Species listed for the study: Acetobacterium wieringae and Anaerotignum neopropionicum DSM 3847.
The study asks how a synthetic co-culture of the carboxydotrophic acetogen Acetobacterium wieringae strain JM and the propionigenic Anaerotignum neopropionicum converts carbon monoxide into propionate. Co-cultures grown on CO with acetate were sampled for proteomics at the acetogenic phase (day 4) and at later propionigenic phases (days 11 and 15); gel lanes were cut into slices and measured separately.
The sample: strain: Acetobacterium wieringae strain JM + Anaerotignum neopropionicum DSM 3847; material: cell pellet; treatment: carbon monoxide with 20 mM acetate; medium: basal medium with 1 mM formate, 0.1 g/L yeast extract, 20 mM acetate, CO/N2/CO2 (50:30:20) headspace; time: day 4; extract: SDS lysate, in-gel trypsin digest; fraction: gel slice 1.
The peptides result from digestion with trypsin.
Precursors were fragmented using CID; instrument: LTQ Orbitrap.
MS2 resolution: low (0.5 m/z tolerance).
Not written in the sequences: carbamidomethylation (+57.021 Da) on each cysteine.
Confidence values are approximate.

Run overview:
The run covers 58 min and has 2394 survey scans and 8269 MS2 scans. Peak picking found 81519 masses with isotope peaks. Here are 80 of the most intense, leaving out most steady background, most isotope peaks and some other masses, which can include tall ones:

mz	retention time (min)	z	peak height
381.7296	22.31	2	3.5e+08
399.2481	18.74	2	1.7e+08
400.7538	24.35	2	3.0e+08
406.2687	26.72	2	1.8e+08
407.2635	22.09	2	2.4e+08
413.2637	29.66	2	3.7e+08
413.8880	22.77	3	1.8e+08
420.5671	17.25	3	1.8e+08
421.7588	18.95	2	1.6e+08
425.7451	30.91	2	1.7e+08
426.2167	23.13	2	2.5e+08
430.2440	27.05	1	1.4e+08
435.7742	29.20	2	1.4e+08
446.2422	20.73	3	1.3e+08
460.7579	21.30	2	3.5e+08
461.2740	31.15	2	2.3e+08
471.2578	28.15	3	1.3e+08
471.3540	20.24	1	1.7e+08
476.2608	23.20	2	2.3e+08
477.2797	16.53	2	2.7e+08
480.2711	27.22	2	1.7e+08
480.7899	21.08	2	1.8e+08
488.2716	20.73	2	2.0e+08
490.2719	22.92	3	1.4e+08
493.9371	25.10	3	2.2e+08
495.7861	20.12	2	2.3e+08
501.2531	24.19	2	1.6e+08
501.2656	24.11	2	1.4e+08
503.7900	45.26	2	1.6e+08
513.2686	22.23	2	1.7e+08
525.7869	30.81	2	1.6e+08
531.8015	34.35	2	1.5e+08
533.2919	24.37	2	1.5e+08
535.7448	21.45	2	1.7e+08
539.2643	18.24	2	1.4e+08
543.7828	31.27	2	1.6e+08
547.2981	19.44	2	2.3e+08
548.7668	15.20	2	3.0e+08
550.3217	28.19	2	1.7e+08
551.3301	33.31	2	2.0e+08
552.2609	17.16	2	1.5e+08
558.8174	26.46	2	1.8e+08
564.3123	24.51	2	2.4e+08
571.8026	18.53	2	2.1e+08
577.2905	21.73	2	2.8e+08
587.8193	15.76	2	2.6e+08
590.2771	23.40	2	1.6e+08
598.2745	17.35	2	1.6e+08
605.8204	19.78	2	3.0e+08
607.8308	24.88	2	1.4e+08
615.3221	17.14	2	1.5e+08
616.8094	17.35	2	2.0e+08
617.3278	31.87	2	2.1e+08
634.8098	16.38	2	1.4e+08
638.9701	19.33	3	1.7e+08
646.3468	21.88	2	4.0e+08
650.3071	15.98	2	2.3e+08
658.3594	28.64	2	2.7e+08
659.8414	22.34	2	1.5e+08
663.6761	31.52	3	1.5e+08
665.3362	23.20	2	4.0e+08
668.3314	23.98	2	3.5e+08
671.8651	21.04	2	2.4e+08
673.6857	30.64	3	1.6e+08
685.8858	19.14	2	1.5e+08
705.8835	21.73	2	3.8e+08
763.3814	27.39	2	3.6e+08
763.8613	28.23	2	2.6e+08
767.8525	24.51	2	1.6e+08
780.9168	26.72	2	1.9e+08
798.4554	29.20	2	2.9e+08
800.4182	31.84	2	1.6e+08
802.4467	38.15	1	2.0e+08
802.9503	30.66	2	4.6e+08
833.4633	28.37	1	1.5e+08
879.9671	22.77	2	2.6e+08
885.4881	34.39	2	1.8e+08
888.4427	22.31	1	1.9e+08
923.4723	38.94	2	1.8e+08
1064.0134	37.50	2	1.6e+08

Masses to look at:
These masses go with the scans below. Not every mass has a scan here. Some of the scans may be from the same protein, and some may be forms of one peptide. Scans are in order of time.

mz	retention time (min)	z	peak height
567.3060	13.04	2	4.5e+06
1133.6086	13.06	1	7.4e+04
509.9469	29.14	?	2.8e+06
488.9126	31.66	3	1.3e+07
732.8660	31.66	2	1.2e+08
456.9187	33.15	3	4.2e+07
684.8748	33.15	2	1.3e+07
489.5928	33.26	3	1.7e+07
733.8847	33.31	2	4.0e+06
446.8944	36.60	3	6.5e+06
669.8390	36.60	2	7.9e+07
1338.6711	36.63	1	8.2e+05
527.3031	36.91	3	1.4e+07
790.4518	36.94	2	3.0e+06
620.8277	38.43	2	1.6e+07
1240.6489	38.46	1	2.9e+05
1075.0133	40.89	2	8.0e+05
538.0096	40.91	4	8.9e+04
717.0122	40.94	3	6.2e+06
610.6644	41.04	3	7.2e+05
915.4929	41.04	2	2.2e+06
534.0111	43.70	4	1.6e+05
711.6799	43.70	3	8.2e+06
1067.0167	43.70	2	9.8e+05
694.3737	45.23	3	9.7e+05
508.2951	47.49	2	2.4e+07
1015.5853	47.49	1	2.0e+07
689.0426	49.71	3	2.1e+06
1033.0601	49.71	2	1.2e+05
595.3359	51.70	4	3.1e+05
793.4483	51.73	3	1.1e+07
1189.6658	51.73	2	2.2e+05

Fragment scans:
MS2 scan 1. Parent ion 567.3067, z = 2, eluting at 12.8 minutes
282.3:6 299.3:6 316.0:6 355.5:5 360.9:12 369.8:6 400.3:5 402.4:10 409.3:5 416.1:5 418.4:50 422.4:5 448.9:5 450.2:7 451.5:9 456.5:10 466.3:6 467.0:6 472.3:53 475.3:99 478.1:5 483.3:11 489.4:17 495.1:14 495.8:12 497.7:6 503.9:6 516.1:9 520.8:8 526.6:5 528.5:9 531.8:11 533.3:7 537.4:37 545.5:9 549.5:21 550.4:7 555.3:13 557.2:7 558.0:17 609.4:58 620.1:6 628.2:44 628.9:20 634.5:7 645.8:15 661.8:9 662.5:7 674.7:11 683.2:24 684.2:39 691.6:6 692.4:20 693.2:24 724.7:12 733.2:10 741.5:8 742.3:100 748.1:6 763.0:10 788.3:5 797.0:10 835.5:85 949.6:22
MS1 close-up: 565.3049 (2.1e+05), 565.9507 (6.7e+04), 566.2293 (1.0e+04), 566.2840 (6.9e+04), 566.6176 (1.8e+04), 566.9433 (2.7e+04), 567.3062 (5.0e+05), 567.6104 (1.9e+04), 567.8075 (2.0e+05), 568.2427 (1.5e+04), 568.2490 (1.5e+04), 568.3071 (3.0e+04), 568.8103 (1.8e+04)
Peak labels: y(4) = 472.3, y(5) = 609.4, y(6)++ = 369.8, y(7) = 835.5, y(7)++ = 418.4, y(8) = 949.6, y(8)++ = 475.3, y(9)++ = 531.8, b(3) = 299.3, b(6) = 662.5, b(3)-NH3 = 282.3, b(7)-H2O = 741.5, a(6) = 634.5
Best candidate: ALNPEHPVTR
Certainty: probable
Alternatives: none close
Source protein: Pyruvate:ferredoxin oxidoreductase (nifJ, A0A1F2PLS7)

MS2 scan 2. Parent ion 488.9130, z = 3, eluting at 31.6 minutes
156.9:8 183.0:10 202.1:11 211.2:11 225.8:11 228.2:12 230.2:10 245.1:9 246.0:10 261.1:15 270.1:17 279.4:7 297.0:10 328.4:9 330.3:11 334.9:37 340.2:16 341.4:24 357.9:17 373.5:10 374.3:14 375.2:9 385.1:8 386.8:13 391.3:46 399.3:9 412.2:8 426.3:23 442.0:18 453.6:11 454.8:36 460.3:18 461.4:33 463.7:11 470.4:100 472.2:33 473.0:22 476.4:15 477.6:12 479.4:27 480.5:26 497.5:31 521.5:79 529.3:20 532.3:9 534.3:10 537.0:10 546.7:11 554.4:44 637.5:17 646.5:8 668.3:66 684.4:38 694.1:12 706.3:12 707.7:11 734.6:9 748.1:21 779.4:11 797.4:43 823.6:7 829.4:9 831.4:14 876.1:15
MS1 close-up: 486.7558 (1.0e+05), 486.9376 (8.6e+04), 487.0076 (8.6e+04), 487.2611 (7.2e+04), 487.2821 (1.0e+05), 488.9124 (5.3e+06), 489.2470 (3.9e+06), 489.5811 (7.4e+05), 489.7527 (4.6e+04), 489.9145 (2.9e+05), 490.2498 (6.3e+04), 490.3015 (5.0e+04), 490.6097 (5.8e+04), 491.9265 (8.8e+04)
Peak labels: y(2) = 246.0, y(3) = 374.3, y(4) = 521.5, y(5) = 668.3, y(5)++ = 334.9, y(6)++ = 391.3, y(8)++ = 497.5, y(9)++ = 554.4, b(3) = 230.2, b(5) = 472.2, b(7) = 684.4, b(8) = 797.4, b(8)++ = 399.3, b(9)++ = 473.0, y(2)-H2O = 228.2, b(4)-H2O = 340.2, a(3) = 202.1
Best candidate: GTAQNPDIFFQAR
Certainty: secure
Alternatives: none close
Source protein: Pyruvate:ferredoxin oxidoreductase (nifJ, A0A1F2PLS7)

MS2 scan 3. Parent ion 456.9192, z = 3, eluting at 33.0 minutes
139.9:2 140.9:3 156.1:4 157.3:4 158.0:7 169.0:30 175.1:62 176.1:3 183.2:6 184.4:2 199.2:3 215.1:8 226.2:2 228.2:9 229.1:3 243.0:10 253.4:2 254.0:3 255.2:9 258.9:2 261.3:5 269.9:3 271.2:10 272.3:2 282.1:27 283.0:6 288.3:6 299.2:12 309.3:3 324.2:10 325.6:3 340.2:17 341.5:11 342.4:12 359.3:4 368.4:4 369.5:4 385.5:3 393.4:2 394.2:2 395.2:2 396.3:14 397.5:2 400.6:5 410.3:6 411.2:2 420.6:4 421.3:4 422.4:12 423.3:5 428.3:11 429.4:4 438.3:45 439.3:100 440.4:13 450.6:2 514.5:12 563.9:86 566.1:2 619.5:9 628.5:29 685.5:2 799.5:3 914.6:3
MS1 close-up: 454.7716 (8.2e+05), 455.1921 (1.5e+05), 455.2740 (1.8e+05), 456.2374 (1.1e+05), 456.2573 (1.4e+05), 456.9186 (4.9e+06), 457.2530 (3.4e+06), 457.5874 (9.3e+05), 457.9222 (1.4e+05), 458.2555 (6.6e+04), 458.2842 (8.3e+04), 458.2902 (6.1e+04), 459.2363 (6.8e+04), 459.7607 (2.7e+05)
Peak labels: y(3) = 422.4, y(6) = 799.5, y(6)++ = 400.6, y(7) = 914.6, y(8)++ = 514.5, y(9)++ = 563.9, y(10)++ = 628.5, b(2) = 243.0, b(3) = 342.4, b(4)++ = 228.2, b(3)-H2O = 324.2, a(2) = 215.1, y(10)-H2O++ or y(5)-NH3 = 619.5
Best candidate: IEVIDYDVFKK
Certainty: secure
Alternatives: none close
Source protein: Pyruvate:ferredoxin oxidoreductase (nifJ, A0A1F2PLS7)

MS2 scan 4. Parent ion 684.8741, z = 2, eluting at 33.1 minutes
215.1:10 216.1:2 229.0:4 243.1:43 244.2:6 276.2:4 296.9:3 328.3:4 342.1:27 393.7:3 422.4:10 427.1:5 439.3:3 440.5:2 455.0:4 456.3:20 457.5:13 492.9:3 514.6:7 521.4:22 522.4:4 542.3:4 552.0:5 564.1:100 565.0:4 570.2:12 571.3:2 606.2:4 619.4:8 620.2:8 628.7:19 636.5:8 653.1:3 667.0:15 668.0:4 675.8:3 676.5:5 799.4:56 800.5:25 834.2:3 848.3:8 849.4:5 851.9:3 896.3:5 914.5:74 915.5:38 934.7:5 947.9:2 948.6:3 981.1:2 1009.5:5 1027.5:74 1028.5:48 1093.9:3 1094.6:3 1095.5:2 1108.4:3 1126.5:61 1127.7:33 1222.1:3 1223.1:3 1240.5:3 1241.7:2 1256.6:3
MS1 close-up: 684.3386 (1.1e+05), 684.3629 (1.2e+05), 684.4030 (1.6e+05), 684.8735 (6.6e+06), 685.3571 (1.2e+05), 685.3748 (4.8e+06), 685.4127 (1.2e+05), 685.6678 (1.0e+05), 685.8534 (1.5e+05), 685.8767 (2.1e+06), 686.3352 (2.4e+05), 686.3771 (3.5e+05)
Same neutral mass as scan 3, in a different charge state and at about the same time. Recurring here: that scan's b(2), b(3), y(3), y(6), y(7), y(9)++ and y(10)++.
Peak labels: y(3) = 422.4, y(4) = 521.4, y(5) = 636.5, y(6) = 799.4, y(7) = 914.5, y(8) = 1027.5, y(9) = 1126.5, y(9)++ = 564.1, y(10)++ = 628.7, b(2) = 243.1, b(3) = 342.1, b(5) = 570.2, b(7) = 848.3, b(9) = 1094.6, y(7)-H2O = 896.3, y(8)-H2O = 1009.5, y(9)-H2O = 1108.4, a(2) = 215.1, a(5) = 542.3, y(5)-NH3 or y(10)-H2O++ = 619.4, precursor-H2O++ = 675.8, y(4) 13C = 522.4, b(5) 13C = 571.3, y(6) 13C = 800.5, b(7) 13C = 849.4, y(7) 13C = 915.5, y(8) 13C = 1028.5, b(9) 13C = 1095.5
Best candidate: IEVIDYDVFKK
Certainty: secure
Alternatives: none close
Source protein: Pyruvate:ferredoxin oxidoreductase (nifJ, A0A1F2PLS7)

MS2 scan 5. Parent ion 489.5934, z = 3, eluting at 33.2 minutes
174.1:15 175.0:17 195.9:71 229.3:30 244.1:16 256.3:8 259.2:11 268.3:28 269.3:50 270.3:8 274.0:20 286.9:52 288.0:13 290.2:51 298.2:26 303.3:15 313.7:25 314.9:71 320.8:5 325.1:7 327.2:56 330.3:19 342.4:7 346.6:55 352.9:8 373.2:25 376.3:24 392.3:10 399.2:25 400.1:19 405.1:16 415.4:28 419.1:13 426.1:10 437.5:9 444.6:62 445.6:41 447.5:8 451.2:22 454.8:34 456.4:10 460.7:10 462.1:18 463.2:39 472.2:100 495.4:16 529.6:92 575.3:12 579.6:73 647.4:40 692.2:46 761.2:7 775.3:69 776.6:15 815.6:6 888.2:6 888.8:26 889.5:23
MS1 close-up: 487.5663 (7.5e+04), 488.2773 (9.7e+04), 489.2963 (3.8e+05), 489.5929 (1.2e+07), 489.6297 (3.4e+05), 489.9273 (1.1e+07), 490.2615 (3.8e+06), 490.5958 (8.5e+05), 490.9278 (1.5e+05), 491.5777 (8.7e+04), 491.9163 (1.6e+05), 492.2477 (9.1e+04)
Peak labels: y(4) = 579.6, b(6)++ = 352.9, b(8) = 888.8
Best candidate: KLADFEAIQEFR
Certainty: secure
Alternatives: none close
Source protein: Pyruvate:ferredoxin oxidoreductase (nifJ, A0A1F2PLS7)

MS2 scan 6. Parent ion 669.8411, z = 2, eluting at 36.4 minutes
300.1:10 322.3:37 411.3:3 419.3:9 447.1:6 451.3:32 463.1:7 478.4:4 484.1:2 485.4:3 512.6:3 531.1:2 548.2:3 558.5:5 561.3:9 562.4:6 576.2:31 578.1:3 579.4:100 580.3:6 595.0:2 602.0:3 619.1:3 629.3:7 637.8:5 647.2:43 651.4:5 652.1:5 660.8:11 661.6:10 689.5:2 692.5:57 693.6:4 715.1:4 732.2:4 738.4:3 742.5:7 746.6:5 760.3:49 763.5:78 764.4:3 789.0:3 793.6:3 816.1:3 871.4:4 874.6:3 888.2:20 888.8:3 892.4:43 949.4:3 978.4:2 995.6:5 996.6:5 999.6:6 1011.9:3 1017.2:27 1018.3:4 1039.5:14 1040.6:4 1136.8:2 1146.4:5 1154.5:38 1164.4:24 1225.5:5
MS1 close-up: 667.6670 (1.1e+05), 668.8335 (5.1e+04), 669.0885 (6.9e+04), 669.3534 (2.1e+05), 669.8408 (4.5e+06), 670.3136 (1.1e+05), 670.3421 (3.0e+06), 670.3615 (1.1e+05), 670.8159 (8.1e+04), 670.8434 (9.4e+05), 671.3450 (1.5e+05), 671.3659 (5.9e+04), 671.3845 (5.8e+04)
Peak labels: y(2) = 322.3, y(3) = 451.3, y(4) = 579.4, y(5) = 692.5, y(6) = 763.5, y(7) = 892.4, y(8) = 1039.5, y(9) = 1154.5, y(10) = 1225.5, b(3) = 300.1, b(4) = 447.1, b(5) = 576.2, b(6) = 647.2, b(7) = 760.3, b(8) = 888.2, b(9) = 1017.2, b(10) = 1164.4, y(4)-H2O = 561.3, b(6)-H2O = 629.3, b(8)-NH3 = 871.4, b(10)-H2O = 1146.4, a(4) = 419.3, a(5) = 548.2, precursor-H2O++ = 660.8, y(4) 13C = 580.3, y(5) 13C = 693.6, y(6) 13C = 764.4, b(9) 13C = 1018.3, y(8) 13C = 1040.6
Best candidate: LADFEAIQEFR
Certainty: secure
Alternatives: none close
Source protein: Pyruvate:ferredoxin oxidoreductase (nifJ, A0A1F2PLS7)

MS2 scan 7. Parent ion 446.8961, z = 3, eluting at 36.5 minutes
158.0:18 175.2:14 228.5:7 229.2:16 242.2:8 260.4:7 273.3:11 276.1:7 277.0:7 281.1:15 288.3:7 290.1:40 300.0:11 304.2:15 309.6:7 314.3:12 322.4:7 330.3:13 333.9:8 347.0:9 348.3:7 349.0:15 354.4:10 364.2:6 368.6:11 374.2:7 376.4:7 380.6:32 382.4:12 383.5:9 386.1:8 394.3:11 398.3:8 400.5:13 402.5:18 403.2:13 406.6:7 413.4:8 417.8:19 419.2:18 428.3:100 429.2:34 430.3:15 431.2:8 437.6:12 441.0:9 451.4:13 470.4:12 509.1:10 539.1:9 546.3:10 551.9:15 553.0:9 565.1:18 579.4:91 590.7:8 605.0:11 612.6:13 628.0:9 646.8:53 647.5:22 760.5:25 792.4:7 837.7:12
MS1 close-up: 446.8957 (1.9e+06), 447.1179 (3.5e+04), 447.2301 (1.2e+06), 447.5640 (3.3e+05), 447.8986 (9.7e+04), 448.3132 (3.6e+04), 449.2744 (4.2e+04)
Same neutral mass as scan 6, at another charge and at about the same time. Recurring here: scan 6's b(6), b(7), y(3) and y(4).
Peak labels: y(1) = 175.2, y(3) = 451.4, y(4) = 579.4, y(4)++ = 290.1, y(5)++ = 347.0, y(6)++ = 382.4, b(6) = 647.5, b(7) = 760.5, b(7)++ = 380.6, y(2)-H2O = 304.2
Best candidate: LADFEAIQEFR
Certainty: secure
Alternatives: none close
Source protein: Pyruvate:ferredoxin oxidoreductase (nifJ, A0A1F2PLS7)

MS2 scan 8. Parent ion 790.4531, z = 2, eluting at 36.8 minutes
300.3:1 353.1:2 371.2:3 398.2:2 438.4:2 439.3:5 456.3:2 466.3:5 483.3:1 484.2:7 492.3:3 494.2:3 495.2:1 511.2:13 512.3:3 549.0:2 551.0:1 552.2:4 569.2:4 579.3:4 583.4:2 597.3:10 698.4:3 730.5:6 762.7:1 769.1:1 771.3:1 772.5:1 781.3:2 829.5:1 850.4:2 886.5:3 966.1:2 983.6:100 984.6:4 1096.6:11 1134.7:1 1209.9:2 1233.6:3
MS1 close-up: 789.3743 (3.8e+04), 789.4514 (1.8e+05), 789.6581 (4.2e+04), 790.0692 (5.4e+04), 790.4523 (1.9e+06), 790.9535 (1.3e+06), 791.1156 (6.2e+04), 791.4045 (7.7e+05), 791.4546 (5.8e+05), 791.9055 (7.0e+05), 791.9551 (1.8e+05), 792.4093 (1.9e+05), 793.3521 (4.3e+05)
Peak labels: y(5) = 583.4, y(6) = 730.5, y(8) = 886.5, y(9) = 983.6, y(9)++ = 492.3, y(10) = 1096.6, y(10)++ = 549.0, y(11) = 1209.9, y(13)++ = 698.4, b(4) = 371.2, b(5) = 484.2, b(6) = 597.3, b(11) = 1134.7, b(12) = 1233.6, b(4)-H2O = 353.1, b(5)-H2O = 466.3, b(6)-H2O = 579.3, a(5) = 456.3, a(6) = 569.2, y(9) 13C = 984.6
Best candidate: IAGELLPGVFHVTAR
Certainty: secure
Alternatives: none close
Source protein: Pyruvate:ferredoxin oxidoreductase (nifJ, A0A1F2PLS7)

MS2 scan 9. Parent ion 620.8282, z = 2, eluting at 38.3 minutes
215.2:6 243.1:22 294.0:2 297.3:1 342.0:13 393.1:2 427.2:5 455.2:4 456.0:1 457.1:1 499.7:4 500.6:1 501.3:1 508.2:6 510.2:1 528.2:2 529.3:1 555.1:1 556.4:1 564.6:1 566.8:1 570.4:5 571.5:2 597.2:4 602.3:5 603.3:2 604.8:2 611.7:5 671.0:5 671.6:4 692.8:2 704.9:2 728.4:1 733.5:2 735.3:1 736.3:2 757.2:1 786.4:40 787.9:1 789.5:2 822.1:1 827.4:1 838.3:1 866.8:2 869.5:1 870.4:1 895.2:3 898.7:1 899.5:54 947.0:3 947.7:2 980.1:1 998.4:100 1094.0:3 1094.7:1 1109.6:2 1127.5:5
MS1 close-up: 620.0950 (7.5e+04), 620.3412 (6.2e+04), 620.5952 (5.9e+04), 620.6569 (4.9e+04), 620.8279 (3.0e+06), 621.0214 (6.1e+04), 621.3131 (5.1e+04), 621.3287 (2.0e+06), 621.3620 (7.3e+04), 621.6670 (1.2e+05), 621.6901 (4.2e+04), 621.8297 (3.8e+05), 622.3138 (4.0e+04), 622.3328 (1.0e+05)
Compared with scan 4, this peptide measures about 128.09 Da lighter. Recurring here: that scan's b(2), b(3) and b(5). Shifted by that mass, divided by the ion's charge: that scan's y(5) to 508.2 (y(4) here), y(7) to 786.4 (y(6) here), y(8) to 899.5 (y(7) here), y(9) to 998.4 (y(8) here), y(9)++ to 499.7 (y(8)++ here).
Peak labels: y(4) = 508.2, y(6) = 786.4, y(7) = 899.5, y(8) = 998.4, y(8)++ = 499.7, y(9) = 1127.5, b(2) = 243.1, b(3) = 342.0, b(4) = 455.2, b(5) = 570.4, b(8) = 947.7, y(9)-H2O = 1109.6, a(2) = 215.2, a(4) = 427.2, precursor-H2O++ = 611.7, b(5) 13C = 571.5
Best candidate: IEVIDYDVFK
Certainty: secure
Alternatives: none close
Source protein: Pyruvate:ferredoxin oxidoreductase (nifJ, A0A1F2PLS7)

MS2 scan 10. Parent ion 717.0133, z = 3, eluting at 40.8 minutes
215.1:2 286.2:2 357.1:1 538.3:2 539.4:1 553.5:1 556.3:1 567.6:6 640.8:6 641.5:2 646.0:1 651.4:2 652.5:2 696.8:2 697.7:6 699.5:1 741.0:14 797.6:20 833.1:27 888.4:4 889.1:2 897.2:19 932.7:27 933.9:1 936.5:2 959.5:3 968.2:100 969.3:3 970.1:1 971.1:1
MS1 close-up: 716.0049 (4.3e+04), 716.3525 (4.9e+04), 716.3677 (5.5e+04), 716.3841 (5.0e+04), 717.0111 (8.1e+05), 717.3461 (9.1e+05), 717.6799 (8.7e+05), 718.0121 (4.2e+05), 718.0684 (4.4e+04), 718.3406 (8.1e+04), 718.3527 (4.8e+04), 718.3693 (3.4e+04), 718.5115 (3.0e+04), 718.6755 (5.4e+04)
Peak labels: y(10)++ = 567.6, y(11)++ = 640.8, y(12)++ = 697.7, y(13)++ = 741.0, y(14)++ = 797.6, y(15)++ = 833.1, y(16)++ = 897.2, y(17)++ = 932.7, y(18)++ = 968.2, b(6)-H2O = 538.3
Best candidate: TLAAQALSIFGDHGDVM[+15.9949]ACR
Certainty: secure
Alternatives: none close
Source protein: Pyruvate:ferredoxin oxidoreductase (nifJ, A0A1F2PLS7)

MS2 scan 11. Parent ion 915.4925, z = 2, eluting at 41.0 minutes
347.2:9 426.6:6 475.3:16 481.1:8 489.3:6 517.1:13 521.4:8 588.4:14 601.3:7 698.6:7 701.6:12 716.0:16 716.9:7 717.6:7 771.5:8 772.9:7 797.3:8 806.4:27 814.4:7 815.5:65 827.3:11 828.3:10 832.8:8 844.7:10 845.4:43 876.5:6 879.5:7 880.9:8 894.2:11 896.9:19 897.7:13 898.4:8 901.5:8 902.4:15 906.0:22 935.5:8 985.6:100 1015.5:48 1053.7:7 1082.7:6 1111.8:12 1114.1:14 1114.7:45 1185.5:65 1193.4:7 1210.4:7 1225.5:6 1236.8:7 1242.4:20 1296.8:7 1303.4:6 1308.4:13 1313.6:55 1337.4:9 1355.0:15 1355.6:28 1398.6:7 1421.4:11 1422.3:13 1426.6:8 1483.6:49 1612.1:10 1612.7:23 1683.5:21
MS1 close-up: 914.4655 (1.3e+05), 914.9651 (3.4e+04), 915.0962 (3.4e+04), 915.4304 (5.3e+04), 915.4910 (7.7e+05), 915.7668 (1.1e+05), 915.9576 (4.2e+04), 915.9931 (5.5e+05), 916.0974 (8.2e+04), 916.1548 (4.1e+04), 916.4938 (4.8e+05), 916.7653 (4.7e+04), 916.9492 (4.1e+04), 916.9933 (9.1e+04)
Peak labels: y(4) = 475.3, y(5) = 588.4, y(6) = 701.6, y(7) = 815.5, y(9) = 985.6, y(10) = 1114.7, y(11) = 1185.5, y(12) = 1313.6, y(13) = 1426.6, y(14) = 1483.6, y(15)++ = 806.4, b(5) = 517.1, b(8) = 845.4, b(9) = 902.4, b(10) = 1015.5, b(12) = 1242.4, b(13) = 1355.6, b(15) = 1612.7, b(8)-H2O = 827.3, b(12)-NH3 = 1225.5, a(5) = 489.3, y(3) or b(3) = 347.2, y(7)-H2O or y(15)-H2O++ = 797.3
Best candidate: AFQGLQAEGINLLQEAK
Certainty: secure
Alternatives: none close
Source protein: Phospho-2-dehydro-3-deoxyheptonate aldolase (aroF, A0A136WFW4, Anaerotignum neopropionicum)

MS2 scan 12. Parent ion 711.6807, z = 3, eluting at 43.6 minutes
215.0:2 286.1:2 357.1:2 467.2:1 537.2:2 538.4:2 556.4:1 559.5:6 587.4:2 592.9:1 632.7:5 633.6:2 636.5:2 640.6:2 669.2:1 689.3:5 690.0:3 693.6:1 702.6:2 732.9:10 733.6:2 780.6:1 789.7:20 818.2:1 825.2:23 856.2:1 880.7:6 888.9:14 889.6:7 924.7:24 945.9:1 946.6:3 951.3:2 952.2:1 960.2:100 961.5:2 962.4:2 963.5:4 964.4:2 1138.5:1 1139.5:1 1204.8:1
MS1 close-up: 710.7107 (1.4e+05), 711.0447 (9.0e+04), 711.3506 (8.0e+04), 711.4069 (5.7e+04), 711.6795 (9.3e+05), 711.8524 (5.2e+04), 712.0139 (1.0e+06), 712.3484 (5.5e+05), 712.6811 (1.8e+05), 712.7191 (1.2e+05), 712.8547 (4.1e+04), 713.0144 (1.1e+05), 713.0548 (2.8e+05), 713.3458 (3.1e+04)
Relative to scan 10, this peptide measures about 16.00 Da lighter. Shifted by that mass, divided by the ion's charge: that scan's y(10)++ to 559.5, y(11)++ to 632.7, y(12)++ to 689.3, y(13)++ to 732.9, y(14)++ to 789.7.
Peak labels: y(10)++ = 559.5, y(11)++ = 632.7, y(12)++ = 689.3, y(13)++ = 732.9, y(14)++ = 789.7, y(15)++ = 825.2, y(16)++ = 888.9, y(17)++ = 924.7, y(18)++ = 960.2, b(2) = 215.0
Best candidate: TLAAQALSIFGDHGDVMACR
Certainty: secure
Alternatives: none close
Source protein: Pyruvate:ferredoxin oxidoreductase (nifJ, A0A1F2PLS7)

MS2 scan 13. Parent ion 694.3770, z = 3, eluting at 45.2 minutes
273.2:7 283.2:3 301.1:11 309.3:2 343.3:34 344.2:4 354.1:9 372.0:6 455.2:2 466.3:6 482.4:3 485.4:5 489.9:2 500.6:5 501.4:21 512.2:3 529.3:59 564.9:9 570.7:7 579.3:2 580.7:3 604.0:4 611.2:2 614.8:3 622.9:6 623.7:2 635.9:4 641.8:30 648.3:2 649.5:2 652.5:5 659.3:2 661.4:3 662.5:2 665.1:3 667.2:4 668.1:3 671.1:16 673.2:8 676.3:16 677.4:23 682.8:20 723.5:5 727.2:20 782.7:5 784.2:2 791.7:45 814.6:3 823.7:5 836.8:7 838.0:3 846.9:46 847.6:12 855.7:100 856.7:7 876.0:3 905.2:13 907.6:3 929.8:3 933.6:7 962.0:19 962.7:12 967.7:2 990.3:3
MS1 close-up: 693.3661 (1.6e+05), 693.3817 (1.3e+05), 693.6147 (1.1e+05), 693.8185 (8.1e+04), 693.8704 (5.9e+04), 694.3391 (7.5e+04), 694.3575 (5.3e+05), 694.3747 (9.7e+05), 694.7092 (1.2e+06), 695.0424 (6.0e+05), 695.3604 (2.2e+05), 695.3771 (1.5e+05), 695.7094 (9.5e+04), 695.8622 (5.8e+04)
Peak labels: y(6) = 652.5, y(7) = 723.5, y(9) = 907.6, y(13)++ = 677.4, y(14)++ = 727.2, y(15)++ = 791.7, y(16)++ = 855.7, y(17)++ = 905.2, y(18)++ = 933.6, y(19)++ = 962.0, y(19)+++ = 641.8, b(4) = 273.2, b(5) = 372.0, b(10) = 990.3, b(18)++ = 876.0, b(5)-H2O = 354.1, b(14)-H2O++ or y(20)+++ = 671.1
Best candidate: ASGGVQEVM[+15.9949]DLAAIAHLAAIK
Certainty: secure
Alternatives: none close
Source protein: Pyruvate:ferredoxin oxidoreductase (nifJ, A0A1F2PLS7)

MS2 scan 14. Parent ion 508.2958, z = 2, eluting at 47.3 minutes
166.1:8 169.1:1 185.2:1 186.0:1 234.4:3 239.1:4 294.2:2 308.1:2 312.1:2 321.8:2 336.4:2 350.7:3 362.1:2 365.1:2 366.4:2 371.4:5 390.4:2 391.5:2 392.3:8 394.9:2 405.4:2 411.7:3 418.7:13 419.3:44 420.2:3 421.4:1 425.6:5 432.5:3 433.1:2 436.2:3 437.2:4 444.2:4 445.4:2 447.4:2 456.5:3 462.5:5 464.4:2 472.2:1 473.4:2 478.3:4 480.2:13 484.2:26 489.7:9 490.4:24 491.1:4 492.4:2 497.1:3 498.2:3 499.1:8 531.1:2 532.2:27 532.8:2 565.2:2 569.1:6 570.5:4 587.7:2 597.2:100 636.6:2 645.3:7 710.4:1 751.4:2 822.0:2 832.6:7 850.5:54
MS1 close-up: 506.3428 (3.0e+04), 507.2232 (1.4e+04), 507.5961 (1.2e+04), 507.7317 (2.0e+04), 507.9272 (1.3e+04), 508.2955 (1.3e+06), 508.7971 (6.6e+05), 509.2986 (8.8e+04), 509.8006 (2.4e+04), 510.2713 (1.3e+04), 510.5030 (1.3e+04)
Compared with scan 8, this peptide measures about 564.31 Da lighter. Recurring here: scan 8's b(4), b(5) and b(6). Moved by the same mass: scan 8's y(6) to 166.1 (y(1) here), y(9) to 419.3 (y(4) here), y(10) to 532.2 (y(5) here), y(11) to 645.3 (y(6) here).
Peak labels: y(1) = 166.1, y(4) = 419.3, y(5) = 532.2, y(6) = 645.3, b(4) = 371.4, b(5) = 484.2, b(6) = 597.2, b(8) = 751.4, b(9) = 850.5, b(9)-H2O = 832.6, y(4) 13C = 420.2
Best candidate: IAGELLPGVF
Certainty: secure
Alternatives: none close
Source protein: Pyruvate:ferredoxin oxidoreductase (nifJ, A0A1F2PLS7)

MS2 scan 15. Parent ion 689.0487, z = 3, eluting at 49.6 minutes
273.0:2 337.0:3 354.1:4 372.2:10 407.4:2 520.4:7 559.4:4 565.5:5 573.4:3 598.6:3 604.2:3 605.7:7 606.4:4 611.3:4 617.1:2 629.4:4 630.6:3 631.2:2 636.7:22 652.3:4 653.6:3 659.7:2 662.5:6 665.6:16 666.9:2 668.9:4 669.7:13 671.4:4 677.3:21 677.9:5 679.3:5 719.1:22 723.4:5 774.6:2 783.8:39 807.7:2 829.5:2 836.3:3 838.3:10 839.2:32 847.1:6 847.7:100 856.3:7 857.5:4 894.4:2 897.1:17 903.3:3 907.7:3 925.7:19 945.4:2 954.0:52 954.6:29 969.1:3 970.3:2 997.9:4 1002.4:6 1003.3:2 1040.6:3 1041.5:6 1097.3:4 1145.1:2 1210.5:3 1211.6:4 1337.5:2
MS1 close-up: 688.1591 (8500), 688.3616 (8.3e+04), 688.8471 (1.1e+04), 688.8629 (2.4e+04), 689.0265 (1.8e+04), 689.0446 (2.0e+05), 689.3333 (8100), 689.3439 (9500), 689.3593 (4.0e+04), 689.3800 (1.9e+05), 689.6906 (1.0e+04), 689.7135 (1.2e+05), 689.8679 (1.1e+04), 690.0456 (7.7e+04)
Relative to scan 13, this peptide measures about 15.98 Da lighter. The peaks in common include that scan's b(4), b(5), y(6), y(7) and y(9). Shifted by that mass, divided by the ion's charge: that scan's y(13)++ to 669.7, y(14)++ to 719.1, y(15)++ to 783.8, y(16)++ to 847.7, y(17)++ to 897.1.
Peak labels: y(6) = 652.3, y(7) = 723.4, y(9) = 907.7, y(13)++ = 669.7, y(14)++ = 719.1, y(15)++ = 783.8, y(16)++ = 847.7, y(17)++ = 897.1, y(18)++ = 925.7, y(19)++ = 954.0, y(19)+++ = 636.7, y(20)+++ = 665.6, b(4) = 273.0, b(5) = 372.2, b(7) = 629.4, y(16)-H2O++ = 838.3, b(5)-H2O = 354.1, b(7)-H2O = 611.3
Best candidate: ASGGVQEVMDLAAIAHLAAIK
Certainty: probable
Alternatives: none close
Source protein: Pyruvate:ferredoxin oxidoreductase (nifJ, A0A1F2PLS7)

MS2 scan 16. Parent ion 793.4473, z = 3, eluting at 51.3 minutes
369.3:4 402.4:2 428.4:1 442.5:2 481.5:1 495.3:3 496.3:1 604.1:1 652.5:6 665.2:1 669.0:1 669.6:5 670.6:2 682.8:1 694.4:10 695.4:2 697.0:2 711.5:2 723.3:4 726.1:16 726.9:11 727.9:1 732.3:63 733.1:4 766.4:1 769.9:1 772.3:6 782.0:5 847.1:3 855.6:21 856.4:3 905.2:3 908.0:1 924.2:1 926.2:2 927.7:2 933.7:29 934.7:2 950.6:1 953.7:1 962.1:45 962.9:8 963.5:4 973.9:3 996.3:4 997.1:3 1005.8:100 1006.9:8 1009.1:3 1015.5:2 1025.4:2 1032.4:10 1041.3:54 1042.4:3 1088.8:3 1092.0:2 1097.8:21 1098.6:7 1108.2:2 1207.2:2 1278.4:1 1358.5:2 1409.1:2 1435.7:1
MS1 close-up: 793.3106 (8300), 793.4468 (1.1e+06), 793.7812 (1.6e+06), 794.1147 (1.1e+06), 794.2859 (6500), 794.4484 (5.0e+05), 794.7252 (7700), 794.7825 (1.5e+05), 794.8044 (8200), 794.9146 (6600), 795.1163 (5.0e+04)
Compared with scan 13, the neutral mass is about 297.21 Da heavier. The peaks in common include scan 13's y(6), y(7), y(16)++, y(17)++, y(18)++ and y(19)++. Shifted by that mass: that scan's b(5) to 669.6 (b(8) here).
Peak labels: y(4) = 402.4, y(6) = 652.5, y(7) = 723.3, y(16)++ = 855.6, y(17)++ = 905.2, y(18)++ = 933.7, y(19)++ = 962.1, y(20)++ = 1005.8, y(21)++ = 1041.3, y(21)+++ = 694.4, y(22)++ = 1097.8, y(22)+++ = 732.3, b(4) = 369.3, b(8) = 669.6, y(21)-H2O++ = 1032.4, y(22)-H2O+++ = 726.1, b(6)-H2O = 495.3, b(6)-H2O 13C = 496.3, b(8) 13C = 670.6
Best candidate: ALLASGGVQEVM[+15.9949]DLAAIAHLAAIK
Certainty: secure
Alternatives: none close
Source protein: Pyruvate:ferredoxin oxidoreductase (nifJ, A0A1F2PLS7)

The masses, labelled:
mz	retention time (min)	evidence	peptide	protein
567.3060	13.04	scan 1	ALNPEHPVTR	nifJ
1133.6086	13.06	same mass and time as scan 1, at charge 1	ALNPEHPVTR	nifJ
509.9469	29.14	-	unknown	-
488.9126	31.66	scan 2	GTAQNPDIFFQAR	nifJ
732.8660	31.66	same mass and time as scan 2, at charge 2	GTAQNPDIFFQAR	nifJ
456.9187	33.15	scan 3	IEVIDYDVFKK	nifJ
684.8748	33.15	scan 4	IEVIDYDVFKK	nifJ
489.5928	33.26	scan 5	KLADFEAIQEFR	nifJ
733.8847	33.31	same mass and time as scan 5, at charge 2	KLADFEAIQEFR	nifJ
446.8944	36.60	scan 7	LADFEAIQEFR	nifJ
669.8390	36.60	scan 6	LADFEAIQEFR	nifJ
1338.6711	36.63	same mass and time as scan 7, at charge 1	LADFEAIQEFR	nifJ
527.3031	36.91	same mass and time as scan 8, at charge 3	IAGELLPGVFHVTAR	nifJ
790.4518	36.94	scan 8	IAGELLPGVFHVTAR	nifJ
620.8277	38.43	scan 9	IEVIDYDVFK	nifJ
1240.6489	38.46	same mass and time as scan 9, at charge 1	IEVIDYDVFK	nifJ
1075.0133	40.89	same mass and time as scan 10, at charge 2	TLAAQALSIFGDHGDVM[+15.9949]ACR	nifJ
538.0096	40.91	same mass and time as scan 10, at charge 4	TLAAQALSIFGDHGDVM[+15.9949]ACR	nifJ
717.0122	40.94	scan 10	TLAAQALSIFGDHGDVM[+15.9949]ACR	nifJ
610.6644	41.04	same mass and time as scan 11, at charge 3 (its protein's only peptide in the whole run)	AFQGLQAEGINLLQEAK	aroF (rests on one peptide)
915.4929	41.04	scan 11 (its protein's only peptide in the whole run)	AFQGLQAEGINLLQEAK	aroF (rests on one peptide)
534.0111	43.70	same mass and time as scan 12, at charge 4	TLAAQALSIFGDHGDVMACR	nifJ
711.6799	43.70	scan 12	TLAAQALSIFGDHGDVMACR	nifJ
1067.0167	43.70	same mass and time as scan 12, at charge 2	TLAAQALSIFGDHGDVMACR	nifJ
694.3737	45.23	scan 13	ASGGVQEVM[+15.9949]DLAAIAHLAAIK	nifJ
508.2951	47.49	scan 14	IAGELLPGVF	nifJ
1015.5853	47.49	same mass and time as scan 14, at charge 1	IAGELLPGVF	nifJ
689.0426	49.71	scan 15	ASGGVQEVMDLAAIAHLAAIK	nifJ
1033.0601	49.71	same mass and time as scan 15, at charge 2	ASGGVQEVMDLAAIAHLAAIK	nifJ
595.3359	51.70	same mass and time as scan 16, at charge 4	ALLASGGVQEVM[+15.9949]DLAAIAHLAAIK	nifJ
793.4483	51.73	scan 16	ALLASGGVQEVM[+15.9949]DLAAIAHLAAIK	nifJ
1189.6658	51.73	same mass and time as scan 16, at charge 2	ALLASGGVQEVM[+15.9949]DLAAIAHLAAIK	nifJ

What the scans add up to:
- Scans 1, 2, 3, 4, 5, 6, 7, 8, 9, 10, 12, 13, 14, 15 and 16: 11 peptides of Pyruvate:ferredoxin oxidoreductase (nifJ, A0A1F2PLS7). These scans cover residues 100-134, 139-162, 183-204 and 207-229 of its 1174 residues.